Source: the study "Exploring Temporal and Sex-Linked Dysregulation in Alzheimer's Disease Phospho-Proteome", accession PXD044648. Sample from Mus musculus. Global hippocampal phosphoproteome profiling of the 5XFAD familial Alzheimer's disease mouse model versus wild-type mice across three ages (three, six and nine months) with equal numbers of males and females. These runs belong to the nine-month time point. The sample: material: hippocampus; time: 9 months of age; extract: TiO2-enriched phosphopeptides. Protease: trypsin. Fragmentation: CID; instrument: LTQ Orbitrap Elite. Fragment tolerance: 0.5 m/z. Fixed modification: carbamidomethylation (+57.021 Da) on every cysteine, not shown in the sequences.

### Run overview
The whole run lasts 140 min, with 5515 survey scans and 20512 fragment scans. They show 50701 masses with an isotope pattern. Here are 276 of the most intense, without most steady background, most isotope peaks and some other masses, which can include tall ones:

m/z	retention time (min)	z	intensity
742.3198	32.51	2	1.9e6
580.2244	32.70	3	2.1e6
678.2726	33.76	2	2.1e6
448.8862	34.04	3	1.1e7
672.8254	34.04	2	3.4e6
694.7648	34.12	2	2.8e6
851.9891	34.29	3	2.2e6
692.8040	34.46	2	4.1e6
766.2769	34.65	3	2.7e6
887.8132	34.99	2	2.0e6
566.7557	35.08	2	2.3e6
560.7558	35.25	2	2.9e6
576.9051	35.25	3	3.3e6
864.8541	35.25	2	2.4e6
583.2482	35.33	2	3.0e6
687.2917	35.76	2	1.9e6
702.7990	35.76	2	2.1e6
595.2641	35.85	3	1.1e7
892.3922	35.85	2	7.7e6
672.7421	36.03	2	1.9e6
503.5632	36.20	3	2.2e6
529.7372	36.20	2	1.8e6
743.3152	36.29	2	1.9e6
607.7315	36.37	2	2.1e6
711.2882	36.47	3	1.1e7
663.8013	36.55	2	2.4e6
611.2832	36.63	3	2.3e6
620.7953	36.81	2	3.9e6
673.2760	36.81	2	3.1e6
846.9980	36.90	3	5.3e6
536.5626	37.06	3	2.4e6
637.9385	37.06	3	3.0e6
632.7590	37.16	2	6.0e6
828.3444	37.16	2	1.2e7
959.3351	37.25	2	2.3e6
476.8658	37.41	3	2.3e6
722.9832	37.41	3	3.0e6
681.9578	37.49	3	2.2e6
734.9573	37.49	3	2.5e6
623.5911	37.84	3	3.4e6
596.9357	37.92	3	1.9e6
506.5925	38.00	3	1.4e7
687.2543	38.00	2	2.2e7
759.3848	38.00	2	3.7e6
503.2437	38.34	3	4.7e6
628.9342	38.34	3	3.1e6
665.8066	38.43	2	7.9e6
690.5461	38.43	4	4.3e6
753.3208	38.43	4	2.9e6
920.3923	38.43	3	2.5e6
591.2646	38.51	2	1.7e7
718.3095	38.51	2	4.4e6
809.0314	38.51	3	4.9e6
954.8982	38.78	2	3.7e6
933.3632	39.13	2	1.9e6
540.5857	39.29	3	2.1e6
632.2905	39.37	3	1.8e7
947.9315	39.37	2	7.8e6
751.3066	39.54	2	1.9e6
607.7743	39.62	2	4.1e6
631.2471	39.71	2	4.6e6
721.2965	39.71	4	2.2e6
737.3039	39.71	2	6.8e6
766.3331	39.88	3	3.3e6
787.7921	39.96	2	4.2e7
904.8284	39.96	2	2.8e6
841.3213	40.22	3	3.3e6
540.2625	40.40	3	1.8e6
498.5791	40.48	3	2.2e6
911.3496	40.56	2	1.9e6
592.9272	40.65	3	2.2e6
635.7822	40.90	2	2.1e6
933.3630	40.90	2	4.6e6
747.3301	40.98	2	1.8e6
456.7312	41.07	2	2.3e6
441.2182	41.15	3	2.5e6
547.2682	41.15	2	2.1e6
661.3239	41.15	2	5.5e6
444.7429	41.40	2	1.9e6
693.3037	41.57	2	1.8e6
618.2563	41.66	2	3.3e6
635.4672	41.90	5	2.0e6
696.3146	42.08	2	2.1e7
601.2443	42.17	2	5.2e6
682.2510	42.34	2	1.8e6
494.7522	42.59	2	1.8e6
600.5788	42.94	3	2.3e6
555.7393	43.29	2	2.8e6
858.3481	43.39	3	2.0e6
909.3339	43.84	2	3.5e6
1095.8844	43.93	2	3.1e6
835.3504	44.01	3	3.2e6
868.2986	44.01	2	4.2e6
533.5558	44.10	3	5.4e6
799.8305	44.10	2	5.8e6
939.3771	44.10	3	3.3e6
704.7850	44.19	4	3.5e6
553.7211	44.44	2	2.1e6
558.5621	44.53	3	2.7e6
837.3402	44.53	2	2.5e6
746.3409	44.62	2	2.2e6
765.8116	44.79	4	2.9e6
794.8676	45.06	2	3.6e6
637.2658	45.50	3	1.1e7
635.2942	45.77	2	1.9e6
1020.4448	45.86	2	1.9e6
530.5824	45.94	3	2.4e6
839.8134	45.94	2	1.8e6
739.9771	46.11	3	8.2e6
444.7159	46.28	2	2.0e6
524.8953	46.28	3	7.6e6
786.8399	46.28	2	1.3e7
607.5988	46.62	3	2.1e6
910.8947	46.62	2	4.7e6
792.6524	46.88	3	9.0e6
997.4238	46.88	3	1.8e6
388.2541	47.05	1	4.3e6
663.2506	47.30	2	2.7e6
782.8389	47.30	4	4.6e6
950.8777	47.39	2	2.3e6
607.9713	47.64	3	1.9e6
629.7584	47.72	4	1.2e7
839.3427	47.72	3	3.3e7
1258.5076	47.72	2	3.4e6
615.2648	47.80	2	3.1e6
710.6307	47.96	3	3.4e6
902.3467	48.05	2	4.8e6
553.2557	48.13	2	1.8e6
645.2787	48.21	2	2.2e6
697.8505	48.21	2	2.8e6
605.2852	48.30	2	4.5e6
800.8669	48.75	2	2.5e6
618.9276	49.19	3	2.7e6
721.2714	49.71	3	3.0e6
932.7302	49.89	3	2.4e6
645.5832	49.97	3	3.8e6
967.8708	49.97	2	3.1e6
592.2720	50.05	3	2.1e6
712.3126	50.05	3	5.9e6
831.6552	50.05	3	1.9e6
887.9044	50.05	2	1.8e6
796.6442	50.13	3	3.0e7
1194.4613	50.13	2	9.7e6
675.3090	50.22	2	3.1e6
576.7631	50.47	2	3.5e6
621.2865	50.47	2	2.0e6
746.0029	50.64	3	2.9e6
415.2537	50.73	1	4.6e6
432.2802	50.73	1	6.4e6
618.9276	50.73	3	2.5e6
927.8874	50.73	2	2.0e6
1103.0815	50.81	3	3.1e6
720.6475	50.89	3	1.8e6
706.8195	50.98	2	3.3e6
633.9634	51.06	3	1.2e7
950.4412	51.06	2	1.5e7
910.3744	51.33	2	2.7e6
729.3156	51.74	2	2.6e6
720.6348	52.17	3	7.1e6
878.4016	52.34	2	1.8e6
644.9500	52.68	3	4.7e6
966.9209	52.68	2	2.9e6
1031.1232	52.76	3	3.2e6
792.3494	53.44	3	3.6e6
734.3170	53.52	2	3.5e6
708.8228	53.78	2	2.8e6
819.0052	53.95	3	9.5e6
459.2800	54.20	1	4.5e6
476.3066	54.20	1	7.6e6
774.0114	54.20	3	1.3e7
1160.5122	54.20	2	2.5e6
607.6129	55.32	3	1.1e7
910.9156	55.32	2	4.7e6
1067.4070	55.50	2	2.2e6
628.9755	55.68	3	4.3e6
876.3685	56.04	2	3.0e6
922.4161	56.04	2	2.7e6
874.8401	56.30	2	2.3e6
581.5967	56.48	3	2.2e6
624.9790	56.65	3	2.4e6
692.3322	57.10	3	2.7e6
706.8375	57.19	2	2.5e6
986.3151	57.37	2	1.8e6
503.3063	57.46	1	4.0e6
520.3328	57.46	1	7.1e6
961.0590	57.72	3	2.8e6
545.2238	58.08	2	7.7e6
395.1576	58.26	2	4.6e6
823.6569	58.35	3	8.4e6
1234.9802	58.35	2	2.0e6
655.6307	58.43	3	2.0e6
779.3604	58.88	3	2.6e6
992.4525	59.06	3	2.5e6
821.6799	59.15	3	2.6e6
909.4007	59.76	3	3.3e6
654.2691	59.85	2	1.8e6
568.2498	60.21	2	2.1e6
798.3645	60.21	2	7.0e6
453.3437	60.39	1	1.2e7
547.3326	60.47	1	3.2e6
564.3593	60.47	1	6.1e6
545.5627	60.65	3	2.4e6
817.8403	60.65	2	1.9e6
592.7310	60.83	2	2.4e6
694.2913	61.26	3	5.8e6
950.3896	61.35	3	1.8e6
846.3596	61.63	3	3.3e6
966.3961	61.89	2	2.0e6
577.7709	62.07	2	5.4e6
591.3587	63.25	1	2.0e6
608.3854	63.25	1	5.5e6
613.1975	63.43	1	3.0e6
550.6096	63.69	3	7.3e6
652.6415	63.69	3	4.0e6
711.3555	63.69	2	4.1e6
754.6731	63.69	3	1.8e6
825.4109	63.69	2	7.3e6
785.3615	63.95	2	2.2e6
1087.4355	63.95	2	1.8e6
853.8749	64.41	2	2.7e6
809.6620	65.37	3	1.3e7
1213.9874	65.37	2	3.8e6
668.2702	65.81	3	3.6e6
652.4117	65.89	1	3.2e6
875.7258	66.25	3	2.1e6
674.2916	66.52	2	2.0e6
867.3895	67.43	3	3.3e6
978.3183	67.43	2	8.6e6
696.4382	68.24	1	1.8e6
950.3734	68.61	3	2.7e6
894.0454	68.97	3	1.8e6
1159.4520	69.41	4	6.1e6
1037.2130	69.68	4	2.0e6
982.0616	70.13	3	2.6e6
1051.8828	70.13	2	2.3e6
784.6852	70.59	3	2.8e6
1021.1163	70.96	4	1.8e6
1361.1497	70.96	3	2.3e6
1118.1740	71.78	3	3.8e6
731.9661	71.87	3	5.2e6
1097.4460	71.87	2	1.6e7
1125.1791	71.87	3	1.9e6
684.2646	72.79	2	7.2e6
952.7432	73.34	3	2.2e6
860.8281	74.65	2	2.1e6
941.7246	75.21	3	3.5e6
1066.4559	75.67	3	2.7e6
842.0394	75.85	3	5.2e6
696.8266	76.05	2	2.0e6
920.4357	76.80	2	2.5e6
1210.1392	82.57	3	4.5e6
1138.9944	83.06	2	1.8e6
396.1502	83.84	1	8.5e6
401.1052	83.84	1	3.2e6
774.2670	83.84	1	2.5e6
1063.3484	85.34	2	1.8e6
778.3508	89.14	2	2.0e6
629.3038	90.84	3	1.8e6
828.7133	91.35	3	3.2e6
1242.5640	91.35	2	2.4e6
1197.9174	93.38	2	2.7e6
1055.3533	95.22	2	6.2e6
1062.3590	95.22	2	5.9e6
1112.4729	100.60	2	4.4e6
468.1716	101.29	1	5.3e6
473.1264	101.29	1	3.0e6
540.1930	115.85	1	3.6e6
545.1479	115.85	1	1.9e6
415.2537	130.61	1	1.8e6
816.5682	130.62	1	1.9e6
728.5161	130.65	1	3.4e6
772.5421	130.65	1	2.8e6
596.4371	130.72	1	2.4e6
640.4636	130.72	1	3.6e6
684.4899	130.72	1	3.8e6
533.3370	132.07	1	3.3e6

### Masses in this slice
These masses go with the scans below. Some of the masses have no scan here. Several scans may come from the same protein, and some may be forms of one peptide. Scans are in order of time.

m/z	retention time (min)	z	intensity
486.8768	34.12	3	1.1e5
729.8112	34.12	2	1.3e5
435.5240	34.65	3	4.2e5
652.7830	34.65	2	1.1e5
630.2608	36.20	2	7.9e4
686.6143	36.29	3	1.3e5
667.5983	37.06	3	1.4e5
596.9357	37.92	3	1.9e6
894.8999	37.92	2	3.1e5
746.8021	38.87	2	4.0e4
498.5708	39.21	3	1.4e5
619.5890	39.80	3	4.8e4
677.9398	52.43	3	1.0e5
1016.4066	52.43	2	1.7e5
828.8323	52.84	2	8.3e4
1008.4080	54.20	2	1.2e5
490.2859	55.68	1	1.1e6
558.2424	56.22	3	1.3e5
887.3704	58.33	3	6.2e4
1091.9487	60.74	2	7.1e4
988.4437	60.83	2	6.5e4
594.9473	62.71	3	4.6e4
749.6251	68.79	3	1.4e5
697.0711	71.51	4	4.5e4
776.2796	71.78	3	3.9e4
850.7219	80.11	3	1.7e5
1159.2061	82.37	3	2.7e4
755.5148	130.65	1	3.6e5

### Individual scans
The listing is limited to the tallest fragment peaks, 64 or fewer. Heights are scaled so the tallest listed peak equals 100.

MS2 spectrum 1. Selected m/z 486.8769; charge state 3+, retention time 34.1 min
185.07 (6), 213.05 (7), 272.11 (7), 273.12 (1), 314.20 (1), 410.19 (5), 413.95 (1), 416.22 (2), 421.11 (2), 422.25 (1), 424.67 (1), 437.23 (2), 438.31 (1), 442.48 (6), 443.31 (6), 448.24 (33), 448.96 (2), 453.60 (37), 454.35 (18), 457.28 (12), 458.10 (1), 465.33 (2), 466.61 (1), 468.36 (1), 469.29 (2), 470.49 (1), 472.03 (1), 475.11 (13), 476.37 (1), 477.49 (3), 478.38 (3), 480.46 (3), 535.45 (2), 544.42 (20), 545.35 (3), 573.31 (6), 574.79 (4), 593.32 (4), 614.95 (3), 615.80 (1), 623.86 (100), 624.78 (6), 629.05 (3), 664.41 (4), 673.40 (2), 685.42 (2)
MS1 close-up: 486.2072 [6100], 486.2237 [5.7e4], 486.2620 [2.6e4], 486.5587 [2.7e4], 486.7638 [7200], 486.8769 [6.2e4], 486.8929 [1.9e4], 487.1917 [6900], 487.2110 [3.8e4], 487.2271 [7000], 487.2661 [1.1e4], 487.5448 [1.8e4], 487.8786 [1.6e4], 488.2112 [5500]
Rank 1: LVTGDRNNS[+79.9663]SCR (0.90); LVTGDRNNSS[+79.9663]CR (0.10)
The peaks do not settle the modification site.
From: Gap junction alpha-1 protein (Gja1, P23242)
Fragment ions for the first candidate: 623.86 is y10^2+, 544.42 is y8^2+, 454.35 is prec-H3PO4^3+, 213.05 is b2, 185.07 is a2, 573.31 is y9^2+, 574.79 is y10-H3PO4^2+, 673.40 is y11^2+

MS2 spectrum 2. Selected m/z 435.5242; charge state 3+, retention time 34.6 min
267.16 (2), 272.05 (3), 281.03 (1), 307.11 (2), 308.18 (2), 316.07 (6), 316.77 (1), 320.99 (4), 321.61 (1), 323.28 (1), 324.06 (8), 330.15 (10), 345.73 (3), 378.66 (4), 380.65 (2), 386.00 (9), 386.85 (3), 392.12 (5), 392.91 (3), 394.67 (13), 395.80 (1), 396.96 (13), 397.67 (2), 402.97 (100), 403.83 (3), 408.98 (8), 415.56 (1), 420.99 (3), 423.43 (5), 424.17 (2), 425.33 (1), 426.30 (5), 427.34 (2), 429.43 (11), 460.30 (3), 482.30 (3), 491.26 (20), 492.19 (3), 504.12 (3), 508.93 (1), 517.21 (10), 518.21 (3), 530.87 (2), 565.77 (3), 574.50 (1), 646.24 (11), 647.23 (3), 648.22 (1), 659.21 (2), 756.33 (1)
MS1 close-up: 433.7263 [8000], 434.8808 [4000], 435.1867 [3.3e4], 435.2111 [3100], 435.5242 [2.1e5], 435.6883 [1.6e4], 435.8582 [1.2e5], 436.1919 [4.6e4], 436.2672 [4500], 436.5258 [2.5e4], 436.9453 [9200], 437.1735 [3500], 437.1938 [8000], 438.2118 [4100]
Rank 1: RS[+79.9663]PTHEMNPR (0.99)
From: Opalin (Opalin, Q7M750)
Fragment ions: 402.97 is prec-H3PO4^3+, 491.26 is y8^2+, 394.67 is b6^2+, 646.24 is y5, 429.43 is prec-H2O^3+, 517.21 is y4, 330.15 is b5^2+, 324.06 is b2, 392.12 is y6^2+, 647.23 is y5 M+1, 272.05 is y2, 420.99 is b3, 345.73 is b6-H3PO4^2+, 460.30 is b7^2+, 504.12 is b4-H2O, 518.21 is y4 M+1, 659.21 is b5, 424.17 is b4-H3PO4

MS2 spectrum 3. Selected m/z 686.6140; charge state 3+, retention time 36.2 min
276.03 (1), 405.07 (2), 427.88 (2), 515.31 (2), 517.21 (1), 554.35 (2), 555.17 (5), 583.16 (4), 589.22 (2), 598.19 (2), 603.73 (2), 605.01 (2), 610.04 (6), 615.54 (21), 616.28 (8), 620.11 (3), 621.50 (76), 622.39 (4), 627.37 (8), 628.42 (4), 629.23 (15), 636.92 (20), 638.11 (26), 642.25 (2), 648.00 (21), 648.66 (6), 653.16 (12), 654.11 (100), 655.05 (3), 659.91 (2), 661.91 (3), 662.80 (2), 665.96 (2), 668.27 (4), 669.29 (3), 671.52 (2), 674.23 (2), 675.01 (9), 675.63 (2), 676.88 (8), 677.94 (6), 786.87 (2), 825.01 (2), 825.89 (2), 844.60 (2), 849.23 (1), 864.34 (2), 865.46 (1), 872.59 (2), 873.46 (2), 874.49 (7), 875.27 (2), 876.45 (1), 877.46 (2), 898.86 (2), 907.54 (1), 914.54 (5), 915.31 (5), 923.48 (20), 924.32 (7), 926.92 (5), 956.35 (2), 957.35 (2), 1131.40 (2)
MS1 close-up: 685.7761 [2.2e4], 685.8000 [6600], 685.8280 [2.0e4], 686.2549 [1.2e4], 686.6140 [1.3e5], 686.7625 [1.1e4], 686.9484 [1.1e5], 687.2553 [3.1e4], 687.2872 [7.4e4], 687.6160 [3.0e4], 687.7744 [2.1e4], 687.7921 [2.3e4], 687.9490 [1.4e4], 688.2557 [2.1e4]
Rank 1: LVTGDRNNS[+79.9663]S[+79.9663]CRNYNK (0.50); LVTGDRNNSS[+79.9663]CRNY[+79.9663]NK (0.35); LVTGDRNNS[+79.9663]SCRNY[+79.9663]NK (0.10)
The peaks do not settle the modification site.
From: Gap junction alpha-1 protein (Gja1, P23242)
Fragment ions for the first candidate: 654.11 is prec-H3PO4^3+, 638.11 is b15^3+, 923.48 is y14^2+ or y7-H3PO4, 616.28 is y14^3+ or y15-H3PO4^3+, 874.49 is y14-H3PO4^2+, 642.25 is b6, 786.87 is y11^2+

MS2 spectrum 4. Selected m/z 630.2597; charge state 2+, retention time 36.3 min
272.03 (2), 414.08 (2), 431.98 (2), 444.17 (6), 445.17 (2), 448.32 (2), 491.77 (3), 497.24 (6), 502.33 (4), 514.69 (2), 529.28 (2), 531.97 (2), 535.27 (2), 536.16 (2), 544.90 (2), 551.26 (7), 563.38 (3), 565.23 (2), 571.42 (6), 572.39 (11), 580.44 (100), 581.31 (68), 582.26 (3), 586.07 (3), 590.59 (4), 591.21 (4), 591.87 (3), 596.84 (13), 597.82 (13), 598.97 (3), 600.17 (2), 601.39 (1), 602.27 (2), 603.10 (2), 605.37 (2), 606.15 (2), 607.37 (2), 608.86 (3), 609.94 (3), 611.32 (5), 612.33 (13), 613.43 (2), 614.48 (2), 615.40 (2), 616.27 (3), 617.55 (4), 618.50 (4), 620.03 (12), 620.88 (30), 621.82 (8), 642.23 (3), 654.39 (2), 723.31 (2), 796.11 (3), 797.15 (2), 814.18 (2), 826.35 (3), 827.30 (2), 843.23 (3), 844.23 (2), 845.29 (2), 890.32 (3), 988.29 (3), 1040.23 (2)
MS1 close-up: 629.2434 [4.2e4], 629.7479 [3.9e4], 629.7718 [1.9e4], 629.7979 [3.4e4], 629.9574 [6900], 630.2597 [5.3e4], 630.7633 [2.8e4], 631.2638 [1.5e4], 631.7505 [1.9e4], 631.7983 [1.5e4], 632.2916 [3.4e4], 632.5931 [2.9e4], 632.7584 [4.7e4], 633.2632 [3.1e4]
Rank 1: ASLGSDDS[+79.9663]TQAK (0.65); ASLGSDDST[+79.9663]QAK (0.20); something else (0.15)
The peaks do not settle the modification site.
From: Adenylate cyclase type 9 (Adcy9, P51830)
Fragment ions for the first candidate: 620.88 is prec-H2O^2+, 551.26 is y10^2+, 826.35 is y7-H2O, 890.32 is y9-H3PO4, 988.29 is y9, 272.03 is b3

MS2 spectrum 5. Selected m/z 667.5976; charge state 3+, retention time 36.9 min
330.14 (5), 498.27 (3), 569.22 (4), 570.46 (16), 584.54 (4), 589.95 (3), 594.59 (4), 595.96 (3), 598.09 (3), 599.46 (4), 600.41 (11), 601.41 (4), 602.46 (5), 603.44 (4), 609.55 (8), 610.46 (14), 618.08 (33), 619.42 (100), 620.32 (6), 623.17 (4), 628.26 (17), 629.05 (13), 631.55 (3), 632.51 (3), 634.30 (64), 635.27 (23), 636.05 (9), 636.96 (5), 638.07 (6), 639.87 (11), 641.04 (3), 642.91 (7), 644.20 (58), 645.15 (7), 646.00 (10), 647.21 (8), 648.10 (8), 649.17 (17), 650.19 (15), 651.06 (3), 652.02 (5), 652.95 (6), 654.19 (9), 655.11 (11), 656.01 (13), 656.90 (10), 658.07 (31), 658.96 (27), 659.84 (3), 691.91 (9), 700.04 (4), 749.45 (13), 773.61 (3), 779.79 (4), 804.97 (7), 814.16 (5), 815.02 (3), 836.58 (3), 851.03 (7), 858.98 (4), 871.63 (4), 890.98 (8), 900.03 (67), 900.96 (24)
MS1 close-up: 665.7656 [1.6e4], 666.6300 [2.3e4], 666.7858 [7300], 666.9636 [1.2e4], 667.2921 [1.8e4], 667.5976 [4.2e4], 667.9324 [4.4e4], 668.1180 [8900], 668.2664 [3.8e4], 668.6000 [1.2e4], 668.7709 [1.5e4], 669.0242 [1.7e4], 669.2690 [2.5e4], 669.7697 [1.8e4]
Rank 1: AMGDEDSGDSDTSPKPS[+79.9663]PK (0.60); AMGDEDSGDSDTS[+79.9663]PKPSPK (0.20); something else (0.20)
The peaks do not settle the modification site.
From: Disks large-associated protein 1 (Dlgap1, Q9D415), if the peptide is right
Fragment ions for the first candidate: 900.03 is y17^2+, 644.20 is y18^3+, 749.45 is y14^2+, 600.41 is y17^3+, 691.91 is y13^2+, 648.10 is y12^2+, 890.98 is y17-H2O^2+, 851.03 is y17-H3PO4^2+, 642.91 is y13-H3PO4^2+, 599.46 is y12-H3PO4^2+

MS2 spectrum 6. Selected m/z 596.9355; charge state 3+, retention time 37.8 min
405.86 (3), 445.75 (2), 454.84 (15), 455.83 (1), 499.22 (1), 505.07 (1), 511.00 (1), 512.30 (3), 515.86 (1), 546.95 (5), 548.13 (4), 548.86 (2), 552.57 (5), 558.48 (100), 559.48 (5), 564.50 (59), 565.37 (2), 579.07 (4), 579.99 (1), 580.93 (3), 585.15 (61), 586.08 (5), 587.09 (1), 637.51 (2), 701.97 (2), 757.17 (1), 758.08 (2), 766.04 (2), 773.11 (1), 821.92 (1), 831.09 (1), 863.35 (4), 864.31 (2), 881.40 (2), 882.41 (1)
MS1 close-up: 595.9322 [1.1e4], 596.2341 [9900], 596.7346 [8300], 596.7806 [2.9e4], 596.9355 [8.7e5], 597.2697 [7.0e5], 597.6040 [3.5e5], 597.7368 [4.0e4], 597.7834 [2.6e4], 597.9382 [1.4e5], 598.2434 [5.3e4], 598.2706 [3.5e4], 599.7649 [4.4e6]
Rank 1: EEQELHDIHSTRS[+79.9663]K (0.35); EEQELHDIHS[+79.9663]TRSK (0.35); EEQELHDIHST[+79.9663]RSK (0.20)
The peaks do not settle the modification site.
From: Neuronal membrane glycoprotein M6-a (Gpm6a, P35802)
Fragment ions for the first candidate: 564.50 is prec-H3PO4^3+, 454.84 is y7^2+, 863.35 is b7-H2O, 405.86 is y7-H3PO4^2+, 580.93 is y9^2+, 512.30 is y8^2+, 881.40 is b7, 766.04 is y12^2+, 864.31 is b7-H2O M+1, 882.41 is b7 M+1

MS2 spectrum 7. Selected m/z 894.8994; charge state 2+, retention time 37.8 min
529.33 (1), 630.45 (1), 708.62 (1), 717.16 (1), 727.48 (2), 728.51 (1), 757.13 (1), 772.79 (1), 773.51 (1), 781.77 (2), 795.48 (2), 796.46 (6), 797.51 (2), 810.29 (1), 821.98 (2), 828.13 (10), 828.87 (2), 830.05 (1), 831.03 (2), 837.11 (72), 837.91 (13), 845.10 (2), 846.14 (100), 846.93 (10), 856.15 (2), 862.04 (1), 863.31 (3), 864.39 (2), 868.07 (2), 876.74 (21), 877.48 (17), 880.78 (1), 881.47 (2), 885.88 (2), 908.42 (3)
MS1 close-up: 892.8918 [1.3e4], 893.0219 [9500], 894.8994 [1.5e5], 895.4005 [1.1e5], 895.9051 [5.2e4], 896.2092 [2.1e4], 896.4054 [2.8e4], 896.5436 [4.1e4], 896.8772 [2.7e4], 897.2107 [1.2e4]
Rank 1: EEQELHDIHS[+79.9663]TRSK (0.40); EEQELHDIHSTRS[+79.9663]K (0.30); EEQELHDIHST[+79.9663]RSK (0.15)
The peaks do not settle the modification site.
From: Neuronal membrane glycoprotein M6-a (Gpm6a, P35802)
Fragment ions for the first candidate: 846.14 is prec-H3PO4^2+, 908.42 is y7, 863.31 is b7-H2O, 881.47 is b7, 885.88 is prec-H2O^2+

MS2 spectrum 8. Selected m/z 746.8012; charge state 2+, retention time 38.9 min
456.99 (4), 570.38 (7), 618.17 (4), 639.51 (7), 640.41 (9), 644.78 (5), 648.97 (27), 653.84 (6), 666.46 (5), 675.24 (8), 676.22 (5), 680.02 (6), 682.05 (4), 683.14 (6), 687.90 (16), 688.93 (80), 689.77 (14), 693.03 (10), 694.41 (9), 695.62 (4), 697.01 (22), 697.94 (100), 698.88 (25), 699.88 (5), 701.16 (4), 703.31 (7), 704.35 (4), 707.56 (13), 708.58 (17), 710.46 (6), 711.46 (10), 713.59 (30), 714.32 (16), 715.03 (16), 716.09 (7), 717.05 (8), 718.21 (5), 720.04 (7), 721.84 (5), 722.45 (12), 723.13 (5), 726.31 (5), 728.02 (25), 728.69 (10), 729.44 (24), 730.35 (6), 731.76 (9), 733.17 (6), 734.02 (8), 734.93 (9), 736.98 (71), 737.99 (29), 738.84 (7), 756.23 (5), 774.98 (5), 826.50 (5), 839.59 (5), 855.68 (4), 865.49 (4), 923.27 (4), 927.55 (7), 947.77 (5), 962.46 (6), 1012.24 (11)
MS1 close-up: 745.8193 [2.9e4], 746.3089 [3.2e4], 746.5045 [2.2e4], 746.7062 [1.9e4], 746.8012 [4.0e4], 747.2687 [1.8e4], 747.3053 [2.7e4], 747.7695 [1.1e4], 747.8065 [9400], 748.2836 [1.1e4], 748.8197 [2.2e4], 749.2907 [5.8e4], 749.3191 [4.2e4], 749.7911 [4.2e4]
Rank 1: GEAAKLS[+79.9663]PSS[+79.9663]EEK (0.55); GEAAKLS[+79.9663]PS[+79.9663]SEEK (0.40)
The peaks do not settle the modification site.
From: DnaJ homolog subfamily B member 2 (Dnajb2, Q9QYI5)
Fragment ions for the first candidate: 697.94 is prec-H3PO4^2+, 639.51 is b7-H3PO4, 570.38 is b6, 756.23 is y6, 923.27 is y7

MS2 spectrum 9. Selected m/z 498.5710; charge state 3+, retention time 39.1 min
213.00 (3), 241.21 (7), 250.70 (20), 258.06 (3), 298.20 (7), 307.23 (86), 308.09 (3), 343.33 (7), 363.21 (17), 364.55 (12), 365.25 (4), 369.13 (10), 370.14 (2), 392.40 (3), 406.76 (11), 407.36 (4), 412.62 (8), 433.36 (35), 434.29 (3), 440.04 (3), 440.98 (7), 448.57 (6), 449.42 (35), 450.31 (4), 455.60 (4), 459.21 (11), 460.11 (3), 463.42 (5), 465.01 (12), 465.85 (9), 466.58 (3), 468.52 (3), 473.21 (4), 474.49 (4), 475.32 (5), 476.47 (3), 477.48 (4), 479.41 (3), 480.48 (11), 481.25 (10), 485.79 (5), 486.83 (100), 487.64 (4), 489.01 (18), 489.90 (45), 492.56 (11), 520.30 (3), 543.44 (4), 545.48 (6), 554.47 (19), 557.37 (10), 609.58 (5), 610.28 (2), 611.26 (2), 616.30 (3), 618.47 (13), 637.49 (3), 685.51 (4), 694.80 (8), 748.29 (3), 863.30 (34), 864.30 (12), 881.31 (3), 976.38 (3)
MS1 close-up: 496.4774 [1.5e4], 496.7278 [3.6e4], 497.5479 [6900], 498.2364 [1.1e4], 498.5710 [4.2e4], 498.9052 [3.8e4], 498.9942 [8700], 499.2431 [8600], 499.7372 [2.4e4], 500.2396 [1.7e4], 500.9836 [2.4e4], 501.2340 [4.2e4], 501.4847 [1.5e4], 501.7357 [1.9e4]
Rank 1: EEQELHDIHSTR (0.99)
From: Neuronal membrane glycoprotein M6-a (Gpm6a, P35802)
Fragment ions: 307.23 is y5^2+, 489.90 is y8^2+, 433.36 is y7^2+, 863.30 is b7-H2O, 250.70 is y4^2+, 554.47 is y9^2+, 363.21 is y3, 618.47 is y10^2+, 864.30 is b7-H2O M+1, 364.55 is y6^2+, 492.56 is prec-H2O^3+, 557.37 is b9-H2O^2+, 369.13 is b3-H2O, 881.31 is b7, 611.26 is b5-H2O

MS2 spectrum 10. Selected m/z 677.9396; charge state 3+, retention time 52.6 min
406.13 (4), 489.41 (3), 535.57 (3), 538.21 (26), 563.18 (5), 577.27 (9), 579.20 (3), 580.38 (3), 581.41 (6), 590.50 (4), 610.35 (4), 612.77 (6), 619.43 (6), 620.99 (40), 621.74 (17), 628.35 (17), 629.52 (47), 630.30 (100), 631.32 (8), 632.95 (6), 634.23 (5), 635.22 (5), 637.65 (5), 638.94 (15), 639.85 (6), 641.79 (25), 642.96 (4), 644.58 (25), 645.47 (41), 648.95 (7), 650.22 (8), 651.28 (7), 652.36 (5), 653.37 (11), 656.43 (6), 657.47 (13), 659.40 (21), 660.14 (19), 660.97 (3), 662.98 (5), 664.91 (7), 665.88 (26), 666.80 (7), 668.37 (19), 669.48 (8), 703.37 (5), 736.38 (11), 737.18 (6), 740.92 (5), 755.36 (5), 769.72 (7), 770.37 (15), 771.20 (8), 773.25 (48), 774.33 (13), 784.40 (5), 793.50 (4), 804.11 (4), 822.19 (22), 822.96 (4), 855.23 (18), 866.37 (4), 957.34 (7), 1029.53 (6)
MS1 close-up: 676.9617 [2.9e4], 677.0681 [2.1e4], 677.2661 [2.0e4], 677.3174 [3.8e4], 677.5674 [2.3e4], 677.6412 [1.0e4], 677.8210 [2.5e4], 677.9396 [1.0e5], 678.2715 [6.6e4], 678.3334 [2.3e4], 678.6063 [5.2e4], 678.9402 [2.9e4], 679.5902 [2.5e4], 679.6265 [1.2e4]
Rank 1: M[+15.9949]GPSSSPIPSPS[+79.9663]PS[+79.9663]PTDSK (0.35); M[+15.9949]GPSSSPIPSPS[+79.9663]PSPTDS[+79.9663]K (0.30); M[+15.9949]GPSSSPIPSPS[+79.9663]PSPT[+79.9663]DSK (0.05); something else (0.30)
The peaks do not settle the modification site.
From: Protein kinase C gamma type (Prkcg, P63318), if the peptide is right
Fragment ions for the first candidate: 630.30 is y11^2+, 773.25 is b8, 645.47 is prec-H3PO4^3+, 538.21 is y9^2+, 822.19 is y15^2+, 660.14 is b7 or b13^2+, 774.33 is b8 M+1, 957.34 is b10, 755.36 is b8-H2O, 563.18 is b6

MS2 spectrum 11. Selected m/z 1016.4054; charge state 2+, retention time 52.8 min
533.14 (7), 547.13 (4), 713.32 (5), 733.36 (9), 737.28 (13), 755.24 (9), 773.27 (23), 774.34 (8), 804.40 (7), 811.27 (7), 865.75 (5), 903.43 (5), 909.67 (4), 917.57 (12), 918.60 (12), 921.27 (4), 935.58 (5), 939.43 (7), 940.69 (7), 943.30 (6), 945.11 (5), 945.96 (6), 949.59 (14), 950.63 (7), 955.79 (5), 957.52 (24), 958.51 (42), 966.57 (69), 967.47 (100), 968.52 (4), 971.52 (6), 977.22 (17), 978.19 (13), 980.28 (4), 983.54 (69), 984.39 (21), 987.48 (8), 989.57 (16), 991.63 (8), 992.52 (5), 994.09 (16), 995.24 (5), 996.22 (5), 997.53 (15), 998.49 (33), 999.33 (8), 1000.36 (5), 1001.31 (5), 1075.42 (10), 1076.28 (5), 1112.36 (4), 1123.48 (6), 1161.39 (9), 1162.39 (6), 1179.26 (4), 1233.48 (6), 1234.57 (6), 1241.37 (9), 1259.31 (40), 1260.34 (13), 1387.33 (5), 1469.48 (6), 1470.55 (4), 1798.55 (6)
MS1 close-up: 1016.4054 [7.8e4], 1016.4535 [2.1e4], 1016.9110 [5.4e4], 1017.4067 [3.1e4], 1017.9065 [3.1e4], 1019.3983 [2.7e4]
Rank 1: M[+15.9949]GPSSSPIPSPS[+79.9663]PS[+79.9663]PTDSK (0.90)
From: Protein kinase C gamma type (Prkcg, P63318)
Fragment ions: 967.47 is prec-H3PO4^2+, 1259.31 is y11, 957.52 is b10, 773.27 is b8, 977.22 is y9-H3PO4, 1260.34 is y11 M+1, 1075.42 is y9, 1161.39 is y11-H3PO4, 1241.37 is y11-H2O, 755.24 is b8-H2O, 774.34 is b8 M+1, 811.27 is y7, 939.43 is b10-H2O, 1123.48 is b12-H3PO4, 1469.48 is y13, 1798.55 is b17, 713.32 is y7-H3PO4, 1387.33 is b14-H3PO4, 1076.28 is y9 M+1, 547.13 is y5, 1470.55 is y13 M+1

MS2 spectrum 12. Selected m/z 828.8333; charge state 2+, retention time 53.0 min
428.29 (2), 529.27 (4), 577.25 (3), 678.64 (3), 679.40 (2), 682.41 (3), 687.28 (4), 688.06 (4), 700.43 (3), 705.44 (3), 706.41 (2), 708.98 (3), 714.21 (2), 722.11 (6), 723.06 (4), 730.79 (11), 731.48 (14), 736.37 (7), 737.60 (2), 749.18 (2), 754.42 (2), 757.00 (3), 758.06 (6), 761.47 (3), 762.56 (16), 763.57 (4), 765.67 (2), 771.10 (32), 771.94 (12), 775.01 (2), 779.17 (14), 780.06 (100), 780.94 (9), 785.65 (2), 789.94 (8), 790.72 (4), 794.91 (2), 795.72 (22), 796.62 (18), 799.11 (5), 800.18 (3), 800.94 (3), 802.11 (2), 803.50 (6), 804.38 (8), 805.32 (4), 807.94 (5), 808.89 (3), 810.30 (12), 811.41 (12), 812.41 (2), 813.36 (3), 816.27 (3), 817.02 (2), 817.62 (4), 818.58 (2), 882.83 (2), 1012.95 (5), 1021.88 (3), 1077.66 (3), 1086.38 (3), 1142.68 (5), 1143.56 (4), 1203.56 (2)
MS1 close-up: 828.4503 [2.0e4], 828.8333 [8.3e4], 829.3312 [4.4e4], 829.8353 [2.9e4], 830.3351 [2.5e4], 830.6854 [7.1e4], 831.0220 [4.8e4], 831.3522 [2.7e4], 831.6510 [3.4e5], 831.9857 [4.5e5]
Rank 1: NAS[+79.9663]TS[+79.9663]FQELEDKK (0.35); NAST[+79.9663]S[+79.9663]FQELEDKK (0.10); something else (0.55)
The peaks do not settle the modification site.
From: DnaJ homolog subfamily C member 2 (Dnajc2, P54103), if the peptide is right
Fragment ions for the first candidate: 780.06 is prec-H3PO4^2+, 761.47 is y6, 1203.56 is y9

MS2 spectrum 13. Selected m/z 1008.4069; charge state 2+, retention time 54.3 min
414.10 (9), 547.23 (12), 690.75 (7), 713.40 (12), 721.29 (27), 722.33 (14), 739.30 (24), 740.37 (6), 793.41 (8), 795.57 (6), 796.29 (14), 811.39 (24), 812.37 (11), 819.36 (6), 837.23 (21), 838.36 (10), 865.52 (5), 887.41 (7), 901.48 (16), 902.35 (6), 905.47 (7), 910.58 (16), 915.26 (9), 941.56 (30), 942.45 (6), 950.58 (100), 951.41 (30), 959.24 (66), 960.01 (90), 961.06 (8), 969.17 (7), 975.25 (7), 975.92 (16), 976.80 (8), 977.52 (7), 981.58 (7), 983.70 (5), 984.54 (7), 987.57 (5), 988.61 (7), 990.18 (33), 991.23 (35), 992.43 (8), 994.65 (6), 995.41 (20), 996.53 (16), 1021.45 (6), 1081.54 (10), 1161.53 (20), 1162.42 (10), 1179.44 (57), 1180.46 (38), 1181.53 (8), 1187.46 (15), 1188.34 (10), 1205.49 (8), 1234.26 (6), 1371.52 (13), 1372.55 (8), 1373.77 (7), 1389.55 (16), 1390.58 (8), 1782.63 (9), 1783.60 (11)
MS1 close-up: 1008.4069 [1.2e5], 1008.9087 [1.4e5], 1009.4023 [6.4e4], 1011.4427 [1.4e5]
Compared with scan 11, this peptide measures about 16.00 Da lighter. The peaks in common include that scan's y5 and y7. Shifted by that mass: that scan's b17 to 1782.63.
Rank 1: MGPSSS[+79.9663]PIPSPSPS[+79.9663]PTDSK (0.80); MGPS[+79.9663]SSPIPSPSPS[+79.9663]PTDSK (0.10)
The peaks do not settle the modification site.
From: Protein kinase C gamma type (Prkcg, P63318)
Fragment ions for the first candidate: 959.24 is prec-H3PO4^2+, 1179.44 is y11, 1180.46 is y11 M+1, 739.30 is b8-H3PO4, 811.39 is y7, 837.23 is b8, 1161.53 is y11-H2O, 995.41 is y9, 1389.55 is y13, 996.53 is y9 M+1, 1187.46 is b12-H2O, 1371.52 is b14-H3PO4, 713.40 is y7-H3PO4, 547.23 is y5, 812.37 is y7 M+1, 1783.60 is b17 M+1, 838.36 is b8 M+1, 1081.54 is y11-H3PO4, 1188.34 is b12-H2O M+1, 1782.63 is b17, 1390.58 is y13 M+1, 1205.49 is b12, 905.47 is y17-H2O^2+, 984.54 is y10-H3PO4, 1021.45 is b10, 740.37 is b8-H3PO4 M+1, 819.36 is b8-H2O, 865.52 is y17-H3PO4^2+

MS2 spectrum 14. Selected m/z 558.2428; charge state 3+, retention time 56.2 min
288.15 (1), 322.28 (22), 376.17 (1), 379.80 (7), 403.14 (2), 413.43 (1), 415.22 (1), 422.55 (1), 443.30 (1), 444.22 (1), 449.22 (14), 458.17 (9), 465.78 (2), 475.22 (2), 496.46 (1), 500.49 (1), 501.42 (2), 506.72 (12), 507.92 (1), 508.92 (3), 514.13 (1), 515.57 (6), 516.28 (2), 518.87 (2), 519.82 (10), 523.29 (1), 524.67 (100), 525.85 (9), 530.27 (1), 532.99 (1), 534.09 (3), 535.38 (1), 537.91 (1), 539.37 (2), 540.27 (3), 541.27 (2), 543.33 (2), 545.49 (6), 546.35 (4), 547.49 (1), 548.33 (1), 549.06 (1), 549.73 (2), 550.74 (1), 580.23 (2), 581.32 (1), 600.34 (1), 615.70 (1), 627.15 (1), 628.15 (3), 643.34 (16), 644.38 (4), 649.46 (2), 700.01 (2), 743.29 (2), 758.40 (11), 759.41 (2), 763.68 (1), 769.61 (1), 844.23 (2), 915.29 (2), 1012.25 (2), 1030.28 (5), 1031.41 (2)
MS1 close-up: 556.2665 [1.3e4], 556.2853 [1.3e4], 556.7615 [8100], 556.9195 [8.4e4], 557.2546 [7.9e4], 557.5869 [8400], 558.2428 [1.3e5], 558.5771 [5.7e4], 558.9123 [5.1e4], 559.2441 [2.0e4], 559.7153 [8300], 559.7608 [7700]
Rank 1: MS[+79.9663]ESLDTADPAVTGAK (0.65); MSES[+79.9663]LDTADPAVTGAK (0.30)
The peaks do not settle the modification site.
From: Ras-related protein Rab-3A (Rab3a, P63011)
Fragment ions for the first candidate: 322.28 is y7^2+, 643.34 is y7, 449.22 is b8-H2O^2+, 506.72 is b9-H2O^2+, 758.40 is y8, 458.17 is b8^2+, 379.80 is y8^2+, 1030.28 is b9, 644.38 is y7 M+1, 628.15 is b5, 1012.25 is b9-H2O, 759.41 is y8 M+1, 743.29 is b6, 844.23 is b7, 1031.41 is b9 M+1

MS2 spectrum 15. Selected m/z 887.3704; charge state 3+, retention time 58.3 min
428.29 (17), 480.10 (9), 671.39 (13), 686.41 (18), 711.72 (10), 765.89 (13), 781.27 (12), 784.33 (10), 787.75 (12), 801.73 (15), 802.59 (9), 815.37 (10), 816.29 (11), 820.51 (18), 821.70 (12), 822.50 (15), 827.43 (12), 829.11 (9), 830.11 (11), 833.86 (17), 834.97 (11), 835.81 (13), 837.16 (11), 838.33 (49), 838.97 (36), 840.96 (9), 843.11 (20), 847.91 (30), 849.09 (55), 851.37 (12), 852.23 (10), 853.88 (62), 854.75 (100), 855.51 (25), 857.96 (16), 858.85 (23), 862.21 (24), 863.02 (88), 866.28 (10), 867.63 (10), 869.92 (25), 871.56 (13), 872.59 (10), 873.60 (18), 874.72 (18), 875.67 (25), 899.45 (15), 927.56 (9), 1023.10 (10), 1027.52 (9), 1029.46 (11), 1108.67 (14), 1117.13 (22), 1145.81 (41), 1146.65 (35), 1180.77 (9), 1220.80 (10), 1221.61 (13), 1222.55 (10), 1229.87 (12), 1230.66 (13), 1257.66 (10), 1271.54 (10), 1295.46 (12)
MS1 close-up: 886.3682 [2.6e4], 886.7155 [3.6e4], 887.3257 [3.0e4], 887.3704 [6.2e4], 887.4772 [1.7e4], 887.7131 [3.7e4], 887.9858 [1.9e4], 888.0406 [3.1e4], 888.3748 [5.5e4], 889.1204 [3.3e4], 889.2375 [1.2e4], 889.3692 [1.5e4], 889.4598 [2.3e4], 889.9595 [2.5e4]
Rank 1: EKSS[+79.9663]DDTTDAQMDEQDLNEPLAK (0.40); EKS[+79.9663]SDDTTDAQMDEQDLNEPLAK (0.40); EKSSDDT[+79.9663]TDAQMDEQDLNEPLAK (0.10); EKSSDDTT[+79.9663]DAQMDEQDLNEPLAK (0.05)
The peaks do not settle the modification site.
From: Sarcolemmal membrane-associated protein (Slmap, Q3URD3)
Fragment ions for the first candidate: 854.75 is prec-H3PO4^3+, 858.85 is y15^2+, 1117.13 is b19^2+, 843.11 is b7, 686.41 is b12-H2O^2+, 428.29 is y4, 801.73 is y14^2+, 899.45 is y8, 671.39 is y6, 765.89 is y13^2+, 1271.54 is y11, 784.33 is y7, 1027.52 is y9

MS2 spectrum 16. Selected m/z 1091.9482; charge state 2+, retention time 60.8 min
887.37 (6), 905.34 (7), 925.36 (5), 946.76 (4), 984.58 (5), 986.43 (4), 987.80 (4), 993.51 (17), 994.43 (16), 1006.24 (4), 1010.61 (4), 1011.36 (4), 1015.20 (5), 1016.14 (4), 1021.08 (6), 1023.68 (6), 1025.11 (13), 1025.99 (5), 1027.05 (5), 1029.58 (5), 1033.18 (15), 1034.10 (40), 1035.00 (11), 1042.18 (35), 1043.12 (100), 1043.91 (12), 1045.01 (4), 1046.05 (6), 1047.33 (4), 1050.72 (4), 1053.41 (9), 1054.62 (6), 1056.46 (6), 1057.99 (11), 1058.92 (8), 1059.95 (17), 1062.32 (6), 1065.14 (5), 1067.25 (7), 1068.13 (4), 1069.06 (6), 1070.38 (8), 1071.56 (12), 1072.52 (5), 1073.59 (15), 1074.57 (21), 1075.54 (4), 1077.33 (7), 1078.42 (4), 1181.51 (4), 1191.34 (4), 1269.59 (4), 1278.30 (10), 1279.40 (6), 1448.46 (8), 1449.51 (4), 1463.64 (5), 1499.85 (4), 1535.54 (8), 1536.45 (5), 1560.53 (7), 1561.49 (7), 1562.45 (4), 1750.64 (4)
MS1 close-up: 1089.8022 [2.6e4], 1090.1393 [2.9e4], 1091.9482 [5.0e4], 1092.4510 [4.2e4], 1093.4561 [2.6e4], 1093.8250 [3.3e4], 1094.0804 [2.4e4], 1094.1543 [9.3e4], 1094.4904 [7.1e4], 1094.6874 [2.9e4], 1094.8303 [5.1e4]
Rank 1: GDM[+15.9949]ISQSGLSNSTES[+79.9663]LDSMK (0.35); GDM[+15.9949]ISQSGLSNSTESLDS[+79.9663]MK (0.20); GDM[+15.9949]ISQSGLSNS[+79.9663]TESLDSMK (0.15); GDM[+15.9949]ISQSGLSNST[+79.9663]ESLDSMK (0.15); something else (0.15)
The peaks do not settle the modification site.
From: Disks large-associated protein 1 (Dlgap1, Q9D415)
Fragment ions for the first candidate: 1043.12 is prec-H3PO4^2+, 1278.30 is y11, 1535.54 is y14, 1448.46 is y13, 905.34 is b9, 1077.33 is y9, 1279.40 is y11 M+1, 887.37 is b9-H2O, 1536.45 is y14 M+1, 1191.34 is y10, 1750.64 is y16, 1449.51 is y13 M+1

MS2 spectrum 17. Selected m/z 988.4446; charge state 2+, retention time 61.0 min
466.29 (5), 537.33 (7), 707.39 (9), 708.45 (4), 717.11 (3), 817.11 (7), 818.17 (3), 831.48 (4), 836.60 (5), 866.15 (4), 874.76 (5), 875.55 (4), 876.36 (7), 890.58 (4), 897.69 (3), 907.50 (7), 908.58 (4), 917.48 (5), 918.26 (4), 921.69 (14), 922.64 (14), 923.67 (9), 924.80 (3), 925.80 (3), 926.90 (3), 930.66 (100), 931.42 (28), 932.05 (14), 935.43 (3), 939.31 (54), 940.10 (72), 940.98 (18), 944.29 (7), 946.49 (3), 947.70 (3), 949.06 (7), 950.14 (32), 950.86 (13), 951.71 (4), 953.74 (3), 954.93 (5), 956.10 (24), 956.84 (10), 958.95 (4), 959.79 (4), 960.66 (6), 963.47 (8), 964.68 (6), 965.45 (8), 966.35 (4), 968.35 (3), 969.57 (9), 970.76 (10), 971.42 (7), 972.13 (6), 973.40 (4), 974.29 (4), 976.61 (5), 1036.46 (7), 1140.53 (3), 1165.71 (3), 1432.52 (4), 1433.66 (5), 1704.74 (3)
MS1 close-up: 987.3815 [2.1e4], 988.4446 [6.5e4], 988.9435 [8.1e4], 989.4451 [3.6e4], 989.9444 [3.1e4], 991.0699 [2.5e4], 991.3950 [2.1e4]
Rank 1: NISLSS[+79.9663]EEEAEGLAGHPR (0.55); NISLS[+79.9663]SEEEAEGLAGHPR (0.35); NIS[+79.9663]LSSEEEAEGLAGHPR (0.05)
The peaks do not settle the modification site.
From: Rab-like protein 6 (Rabl6, Q5U3K5)
Fragment ions for the first candidate: 939.31 is prec-H3PO4^2+, 707.39 is y7, 907.50 is y9, 537.33 is y5, 971.42 is b9-H3PO4, 1036.46 is y10, 466.29 is y4, 836.60 is y8, 831.48 is y15^2+, 890.58 is y9-NH3, 708.45 is y7 M+1, 908.58 is y9 M+1, 1704.74 is b16, 1165.71 is y11, 1140.53 is b10

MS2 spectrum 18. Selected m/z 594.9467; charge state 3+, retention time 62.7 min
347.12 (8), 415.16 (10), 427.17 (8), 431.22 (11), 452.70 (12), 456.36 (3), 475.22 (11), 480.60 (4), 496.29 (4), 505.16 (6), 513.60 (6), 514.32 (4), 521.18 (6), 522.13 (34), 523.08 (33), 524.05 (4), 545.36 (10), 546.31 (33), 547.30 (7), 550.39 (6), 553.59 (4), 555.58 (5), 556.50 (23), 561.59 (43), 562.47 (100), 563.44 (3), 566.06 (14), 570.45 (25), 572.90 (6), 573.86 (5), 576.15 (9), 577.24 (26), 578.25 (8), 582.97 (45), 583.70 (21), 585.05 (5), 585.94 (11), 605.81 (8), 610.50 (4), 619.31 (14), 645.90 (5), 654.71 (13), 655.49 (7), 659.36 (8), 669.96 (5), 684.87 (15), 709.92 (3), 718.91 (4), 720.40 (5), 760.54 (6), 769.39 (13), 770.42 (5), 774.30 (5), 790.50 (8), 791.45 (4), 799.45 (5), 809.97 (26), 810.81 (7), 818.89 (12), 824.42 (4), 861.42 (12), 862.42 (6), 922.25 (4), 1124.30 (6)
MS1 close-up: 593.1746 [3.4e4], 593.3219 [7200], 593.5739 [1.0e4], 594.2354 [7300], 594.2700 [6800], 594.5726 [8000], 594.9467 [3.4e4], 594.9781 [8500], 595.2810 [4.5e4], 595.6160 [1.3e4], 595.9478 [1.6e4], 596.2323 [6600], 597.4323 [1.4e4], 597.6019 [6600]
Rank 1: GQGTAS[+79.9663]PGSVSDLAQTVK (0.95)
From: Adenylate cyclase type 9 (Adcy9, P51830)
Fragment ions: 562.47 is prec-H3PO4^3+, 546.31 is y5, 809.97 is b17-H2O^2+, 570.45 is b13-H3PO4^2+, 684.87 is y13^2+, 619.31 is b13^2+, 654.71 is b14^2+, 769.39 is b16^2+, 861.42 is y8, 818.89 is b17^2+, 452.70 is b10-H2O^2+, 431.22 is y8^2+, 475.22 is y4, 415.16 is b5, 605.81 is b14-H3PO4^2+, 659.36 is y6, 347.12 is y3, 547.30 is y5 M+1, 505.16 is b11^2+, 862.42 is y8 M+1, 1124.30 is b12, 774.30 is y7, 669.96 is b15-H3PO4^2+, 799.45 is y16^2+, 824.42 is b10-H3PO4, 718.91 is b15^2+, 922.25 is b10, 456.36 is b11-H3PO4^2+

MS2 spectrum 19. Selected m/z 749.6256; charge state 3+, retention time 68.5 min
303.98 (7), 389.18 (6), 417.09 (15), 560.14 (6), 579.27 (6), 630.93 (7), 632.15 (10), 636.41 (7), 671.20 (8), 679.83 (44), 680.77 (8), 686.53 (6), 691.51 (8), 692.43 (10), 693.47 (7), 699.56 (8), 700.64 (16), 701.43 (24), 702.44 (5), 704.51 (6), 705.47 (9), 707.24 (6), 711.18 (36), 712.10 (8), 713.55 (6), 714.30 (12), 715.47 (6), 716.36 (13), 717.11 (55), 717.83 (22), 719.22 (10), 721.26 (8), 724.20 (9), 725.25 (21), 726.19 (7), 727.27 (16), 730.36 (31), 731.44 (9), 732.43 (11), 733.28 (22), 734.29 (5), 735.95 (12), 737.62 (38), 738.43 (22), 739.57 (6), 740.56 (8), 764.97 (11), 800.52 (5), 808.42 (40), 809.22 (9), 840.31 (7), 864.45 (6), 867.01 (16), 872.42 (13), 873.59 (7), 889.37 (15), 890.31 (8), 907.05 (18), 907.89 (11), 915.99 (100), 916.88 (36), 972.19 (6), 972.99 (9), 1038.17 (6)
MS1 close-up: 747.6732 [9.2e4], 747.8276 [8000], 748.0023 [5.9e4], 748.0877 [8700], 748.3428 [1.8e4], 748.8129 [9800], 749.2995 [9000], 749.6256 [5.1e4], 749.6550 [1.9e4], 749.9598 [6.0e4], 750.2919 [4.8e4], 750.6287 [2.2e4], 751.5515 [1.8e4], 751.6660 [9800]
Rank 1: GDMISQSGLSNSTES[+79.9663]LDS[+79.9663]MK (0.55); GDMISQSGLS[+79.9663]NS[+79.9663]TESLDSMK (0.10); GDMISQSGLSNS[+79.9663]TESLDS[+79.9663]MK (0.05); GDMISQSGLS[+79.9663]NSTESLDS[+79.9663]MK (0.05); something else (0.25)
The peaks do not settle the modification site.
From: Disks large-associated protein 1 (Dlgap1, Q9D415), if the peptide is right
Fragment ions for the first candidate: 915.99 is y16^2+, 717.11 is prec-H3PO4^3+, 679.83 is y11^2+, 808.42 is y14^2+, 907.05 is y16-H2O^2+, 727.27 is y12-H2O^2+, 867.01 is y16-H3PO4^2+, 417.09 is b4, 889.37 is b9, 872.42 is y15^2+ or b9-NH3, 764.97 is y13^2+, 719.22 is b7, 632.15 is b6, 890.31 is b9 M+1, 840.31 is y6, 636.41 is y10^2+, 303.98 is b3, 579.27 is y9^2+, 560.14 is y4, 704.51 is b14^2+, 1038.17 is y18^2+

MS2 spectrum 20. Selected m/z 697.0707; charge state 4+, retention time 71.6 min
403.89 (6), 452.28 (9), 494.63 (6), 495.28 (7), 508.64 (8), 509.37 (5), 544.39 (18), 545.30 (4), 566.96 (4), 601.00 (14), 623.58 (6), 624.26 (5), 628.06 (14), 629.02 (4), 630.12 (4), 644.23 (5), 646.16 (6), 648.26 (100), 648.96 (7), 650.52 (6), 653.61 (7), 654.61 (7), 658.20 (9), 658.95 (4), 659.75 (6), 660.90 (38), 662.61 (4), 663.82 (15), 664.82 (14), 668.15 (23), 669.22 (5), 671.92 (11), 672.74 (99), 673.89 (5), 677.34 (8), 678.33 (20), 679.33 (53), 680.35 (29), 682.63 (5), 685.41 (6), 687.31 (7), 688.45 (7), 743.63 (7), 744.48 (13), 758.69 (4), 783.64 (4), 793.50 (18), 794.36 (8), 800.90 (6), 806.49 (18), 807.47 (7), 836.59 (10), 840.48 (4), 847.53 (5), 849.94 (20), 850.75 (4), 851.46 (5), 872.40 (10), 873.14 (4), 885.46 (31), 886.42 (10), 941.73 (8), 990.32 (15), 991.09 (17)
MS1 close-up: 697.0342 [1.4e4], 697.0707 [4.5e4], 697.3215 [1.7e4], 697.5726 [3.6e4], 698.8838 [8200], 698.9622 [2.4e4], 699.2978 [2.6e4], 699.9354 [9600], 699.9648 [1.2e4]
Rank 1: VAAGHELQPLAIVDQRPS[+79.9663]SRAS[+79.9663]S[+79.9663]R (0.20); VAAGHELQPLAIVDQRPS[+79.9663]S[+79.9663]RASS[+79.9663]R (0.20); VAAGHELQPLAIVDQRPS[+79.9663]S[+79.9663]RAS[+79.9663]SR (0.15); VAAGHELQPLAIVDQRPSS[+79.9663]RAS[+79.9663]S[+79.9663]R (0.05); something else (0.40)
The peaks do not settle the modification site.
From: Gap junction alpha-1 protein (Gja1, P23242), if the peptide is right
Fragment ions for the first candidate: 672.74 is prec-H3PO4^4+, 660.90 is y16^3+, 885.46 is y14^2+, 849.94 is y13^2+ or b16^2+, 678.33 is b7, 544.39 is b11^2+ or y8^2+, 806.49 is b8, 793.50 is y12^2+, 990.32 is y7, 601.00 is b12^2+, 836.59 is y14-H3PO4^2+, 452.28 is b9^2+, 941.73 is y16-H3PO4^2+ or y15^2+, 807.47 is b8 M+1, 800.90 is y13-H3PO4^2+

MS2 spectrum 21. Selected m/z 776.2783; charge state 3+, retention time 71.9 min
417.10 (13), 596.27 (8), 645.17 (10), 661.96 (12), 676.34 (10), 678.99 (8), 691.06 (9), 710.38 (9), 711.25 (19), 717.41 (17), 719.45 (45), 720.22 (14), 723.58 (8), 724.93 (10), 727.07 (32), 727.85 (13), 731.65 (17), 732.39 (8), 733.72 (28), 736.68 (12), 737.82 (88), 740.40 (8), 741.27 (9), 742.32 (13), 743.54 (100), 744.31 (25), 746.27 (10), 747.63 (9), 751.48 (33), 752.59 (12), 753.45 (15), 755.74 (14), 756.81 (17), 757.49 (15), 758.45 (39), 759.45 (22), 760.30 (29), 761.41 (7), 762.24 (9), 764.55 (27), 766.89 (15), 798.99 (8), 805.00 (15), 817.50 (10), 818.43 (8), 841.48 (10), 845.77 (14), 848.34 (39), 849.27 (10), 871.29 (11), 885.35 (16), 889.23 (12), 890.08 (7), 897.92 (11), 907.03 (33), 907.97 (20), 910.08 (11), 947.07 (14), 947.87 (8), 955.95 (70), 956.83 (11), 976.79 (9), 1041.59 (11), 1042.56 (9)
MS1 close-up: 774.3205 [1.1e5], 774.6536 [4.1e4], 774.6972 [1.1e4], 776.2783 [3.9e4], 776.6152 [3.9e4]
Rank 1: GDMISQSGLSNS[+79.9663]TES[+79.9663]LDS[+79.9663]MK (0.15); GDMISQSGLS[+79.9663]NS[+79.9663]TESLDS[+79.9663]MK (0.10); GDMISQSGLS[+79.9663]NSTES[+79.9663]LDS[+79.9663]MK (0.10); GDMISQSGLS[+79.9663]NS[+79.9663]TES[+79.9663]LDSMK (0.10); something else (0.55)
The peaks do not settle the modification site.
From: Disks large-associated protein 1 (Dlgap1, Q9D415), if the peptide is right
Fragment ions for the first candidate: 743.54 is prec-H3PO4^3+, 955.95 is y16^2+, 719.45 is b7, 848.34 is y14^2+, 907.03 is y16-H3PO4^2+, 805.00 is y13^2+, 742.32 is y6-H3PO4, 417.10 is b4, 871.29 is y7-H3PO4 or b9-H2O, 676.34 is y10^2+

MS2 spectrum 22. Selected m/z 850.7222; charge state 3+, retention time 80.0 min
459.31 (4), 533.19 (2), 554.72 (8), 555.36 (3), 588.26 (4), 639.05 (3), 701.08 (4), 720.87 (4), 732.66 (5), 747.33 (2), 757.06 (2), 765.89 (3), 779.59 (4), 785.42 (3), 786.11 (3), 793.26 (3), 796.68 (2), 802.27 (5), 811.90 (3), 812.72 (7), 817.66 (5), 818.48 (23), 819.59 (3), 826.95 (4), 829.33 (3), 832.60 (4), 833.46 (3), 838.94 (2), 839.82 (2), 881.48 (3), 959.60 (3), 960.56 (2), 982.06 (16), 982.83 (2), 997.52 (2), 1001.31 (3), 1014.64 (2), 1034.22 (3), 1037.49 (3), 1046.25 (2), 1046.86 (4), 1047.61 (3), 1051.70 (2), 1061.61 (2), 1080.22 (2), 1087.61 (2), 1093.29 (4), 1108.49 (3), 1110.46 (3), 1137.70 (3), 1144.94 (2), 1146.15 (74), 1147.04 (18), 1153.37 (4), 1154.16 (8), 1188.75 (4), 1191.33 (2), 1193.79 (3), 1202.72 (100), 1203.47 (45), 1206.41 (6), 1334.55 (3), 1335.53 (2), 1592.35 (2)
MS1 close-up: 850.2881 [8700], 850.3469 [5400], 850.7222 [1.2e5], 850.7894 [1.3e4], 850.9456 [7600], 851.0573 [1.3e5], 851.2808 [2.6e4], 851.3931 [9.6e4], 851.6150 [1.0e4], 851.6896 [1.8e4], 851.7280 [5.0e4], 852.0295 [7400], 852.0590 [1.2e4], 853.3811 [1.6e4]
Rank 1: VPS[+79.9663]PVSSEDDLQEEEQLEQAIK (0.65); VPSPVS[+79.9663]SEDDLQEEEQLEQAIK (0.15); VPSPVSS[+79.9663]EDDLQEEEQLEQAIK (0.10)
The peaks do not settle the modification site.
From: Secretogranin-2 (Scg2, Q03517)
Fragment ions for the first candidate: 1202.72 is b21^2+, 1146.15 is b20^2+, 818.48 is prec-H3PO4^3+, 982.06 is b17^2+, 554.72 is b11-H3PO4^2+, 1206.41 is b11, 459.31 is y4, 1093.29 is b10, 588.26 is y5, 829.33 is y7, 1334.55 is b12, 1108.49 is b11-H3PO4, 1110.46 is b19^2+, 1061.61 is b19-H3PO4^2+, 997.52 is b18-H3PO4^2+, 1335.53 is b12 M+1, 1087.61 is y9

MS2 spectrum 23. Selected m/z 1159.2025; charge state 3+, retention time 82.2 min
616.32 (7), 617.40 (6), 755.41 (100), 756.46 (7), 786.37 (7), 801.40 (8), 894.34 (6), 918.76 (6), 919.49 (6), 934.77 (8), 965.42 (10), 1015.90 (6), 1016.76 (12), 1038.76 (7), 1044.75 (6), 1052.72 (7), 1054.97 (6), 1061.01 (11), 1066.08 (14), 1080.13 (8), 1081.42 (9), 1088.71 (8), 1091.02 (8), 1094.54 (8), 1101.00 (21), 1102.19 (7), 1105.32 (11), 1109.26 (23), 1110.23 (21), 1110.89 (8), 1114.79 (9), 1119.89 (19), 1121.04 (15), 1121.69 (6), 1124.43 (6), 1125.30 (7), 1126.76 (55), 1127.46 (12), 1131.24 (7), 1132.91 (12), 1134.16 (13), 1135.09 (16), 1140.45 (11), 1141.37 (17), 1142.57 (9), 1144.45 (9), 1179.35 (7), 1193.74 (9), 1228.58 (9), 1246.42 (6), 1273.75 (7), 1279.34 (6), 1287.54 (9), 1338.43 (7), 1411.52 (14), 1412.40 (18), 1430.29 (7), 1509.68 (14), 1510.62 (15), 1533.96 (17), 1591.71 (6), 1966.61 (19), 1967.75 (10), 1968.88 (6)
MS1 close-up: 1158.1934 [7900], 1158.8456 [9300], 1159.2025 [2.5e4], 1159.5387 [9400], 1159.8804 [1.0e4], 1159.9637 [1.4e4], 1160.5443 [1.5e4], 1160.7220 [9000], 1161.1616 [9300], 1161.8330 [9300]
Rank 1: S[+79.9663]QDGGEFTSTGLALASHQVPPSPLVSTN[+0.9840]GPGEEK (0.50); something else (0.50)
From: Homer protein homolog 3 (Homer3, Q99JP6), if the peptide is right
Fragment ions: 755.41 is y15^2+, 1126.76 is prec-H3PO4^3+, 1966.61 is b19, 1412.40 is y14, 1510.62 is y15 M+1, 1411.52 is y28^2+, 1509.68 is y15, 1061.01 is y32^3+, 1967.75 is b19 M+1, 1287.54 is y26^2+, 1081.42 is b21^2+, 1228.58 is y12, 1193.74 is y24^2+, 934.77 is b19-H3PO4^2+, 616.32 is y6, 1273.75 is b26-H3PO4^2+, 1131.24 is y11

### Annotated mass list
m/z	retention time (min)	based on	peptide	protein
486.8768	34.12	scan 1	LVTGDRNNS[+79.9663]SCR (site uncertain)	Gja1
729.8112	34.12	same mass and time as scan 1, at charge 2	LVTGDRNNS[+79.9663]SCR (site uncertain)	Gja1
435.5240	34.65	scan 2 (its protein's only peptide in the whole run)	RS[+79.9663]PTHEMNPR	Opalin (rests on one peptide)
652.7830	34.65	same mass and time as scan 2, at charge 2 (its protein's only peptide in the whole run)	RS[+79.9663]PTHEMNPR	Opalin (rests on one peptide)
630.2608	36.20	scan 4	ASLGSDDS[+79.9663]TQAK (site uncertain)	Adcy9
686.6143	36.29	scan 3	LVTGDRNNS[+79.9663]S[+79.9663]CRNYNK (site uncertain)	Gja1
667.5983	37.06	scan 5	AMGDEDSGDSDTSPKPS[+79.9663]PK (uncertain)	Dlgap1, if the peptide is right
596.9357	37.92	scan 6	EEQELHDIHSTRS[+79.9663]K (site uncertain)	Gpm6a
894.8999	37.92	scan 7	EEQELHDIHS[+79.9663]TRSK (site uncertain)	Gpm6a
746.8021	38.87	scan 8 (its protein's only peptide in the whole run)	GEAAKLS[+79.9663]PSS[+79.9663]EEK (site uncertain)	Dnajb2 (rests on one peptide)
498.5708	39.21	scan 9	EEQELHDIHSTR	Gpm6a
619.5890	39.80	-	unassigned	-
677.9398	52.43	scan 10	M[+15.9949]GPSSSPIPSPS[+79.9663]PS[+79.9663]PTDSK (only a guess)	Prkcg, if the peptide is right
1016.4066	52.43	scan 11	M[+15.9949]GPSSSPIPSPS[+79.9663]PS[+79.9663]PTDSK	Prkcg
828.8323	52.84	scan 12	NAS[+79.9663]TS[+79.9663]FQELEDKK (only a guess)	Dnajc2, if the peptide is right
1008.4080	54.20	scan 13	MGPSSS[+79.9663]PIPSPSPS[+79.9663]PTDSK (site uncertain)	Prkcg
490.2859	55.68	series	probably an ethoxylated polymer, in a series 44.026 Da apart in neutral mass	-
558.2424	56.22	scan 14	MS[+79.9663]ESLDTADPAVTGAK (site uncertain)	Rab3a
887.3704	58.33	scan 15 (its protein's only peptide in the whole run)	EKSS[+79.9663]DDTTDAQMDEQDLNEPLAK (site uncertain)	Slmap (rests on one peptide)
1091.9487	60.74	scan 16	GDM[+15.9949]ISQSGLSNSTES[+79.9663]LDSMK (site uncertain)	Dlgap1
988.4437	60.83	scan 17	NISLSS[+79.9663]EEEAEGLAGHPR (site uncertain)	Rabl6
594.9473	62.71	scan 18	GQGTAS[+79.9663]PGSVSDLAQTVK	Adcy9
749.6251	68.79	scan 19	GDMISQSGLSNSTES[+79.9663]LDS[+79.9663]MK (uncertain)	Dlgap1, if the peptide is right
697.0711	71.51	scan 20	VAAGHELQPLAIVDQRPS[+79.9663]SRAS[+79.9663]S[+79.9663]R (only a guess)	Gja1, if the peptide is right
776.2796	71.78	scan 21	GDMISQSGLSNS[+79.9663]TES[+79.9663]LDS[+79.9663]MK (only a guess)	Dlgap1, if the peptide is right
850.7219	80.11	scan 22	VPS[+79.9663]PVSSEDDLQEEEQLEQAIK (site uncertain)	Scg2
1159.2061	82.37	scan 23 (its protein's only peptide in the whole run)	S[+79.9663]QDGGEFTSTGLALASHQVPPSPLVSTN[+0.9840]GPGEEK (uncertain)	Homer3, if the peptide is right (rests on one peptide)
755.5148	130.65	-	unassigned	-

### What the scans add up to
- Scans 1 and 3: 2 peptides of Gap junction alpha-1 protein (Gja1, P23242). These scans cover residues 288-303 of its 382 residues. Scan 20 may belong here too.
- Scans 4 and 18: 2 peptides of Adenylate cyclase type 9 (Adcy9, P51830). These scans cover residues 605-622 and 1291-1302 of its 1353 residues.
- Scans 6, 7 and 9: 2 peptides of Neuronal membrane glycoprotein M6-a (Gpm6a, P35802). These scans cover residues 258-271 of its 278 residues.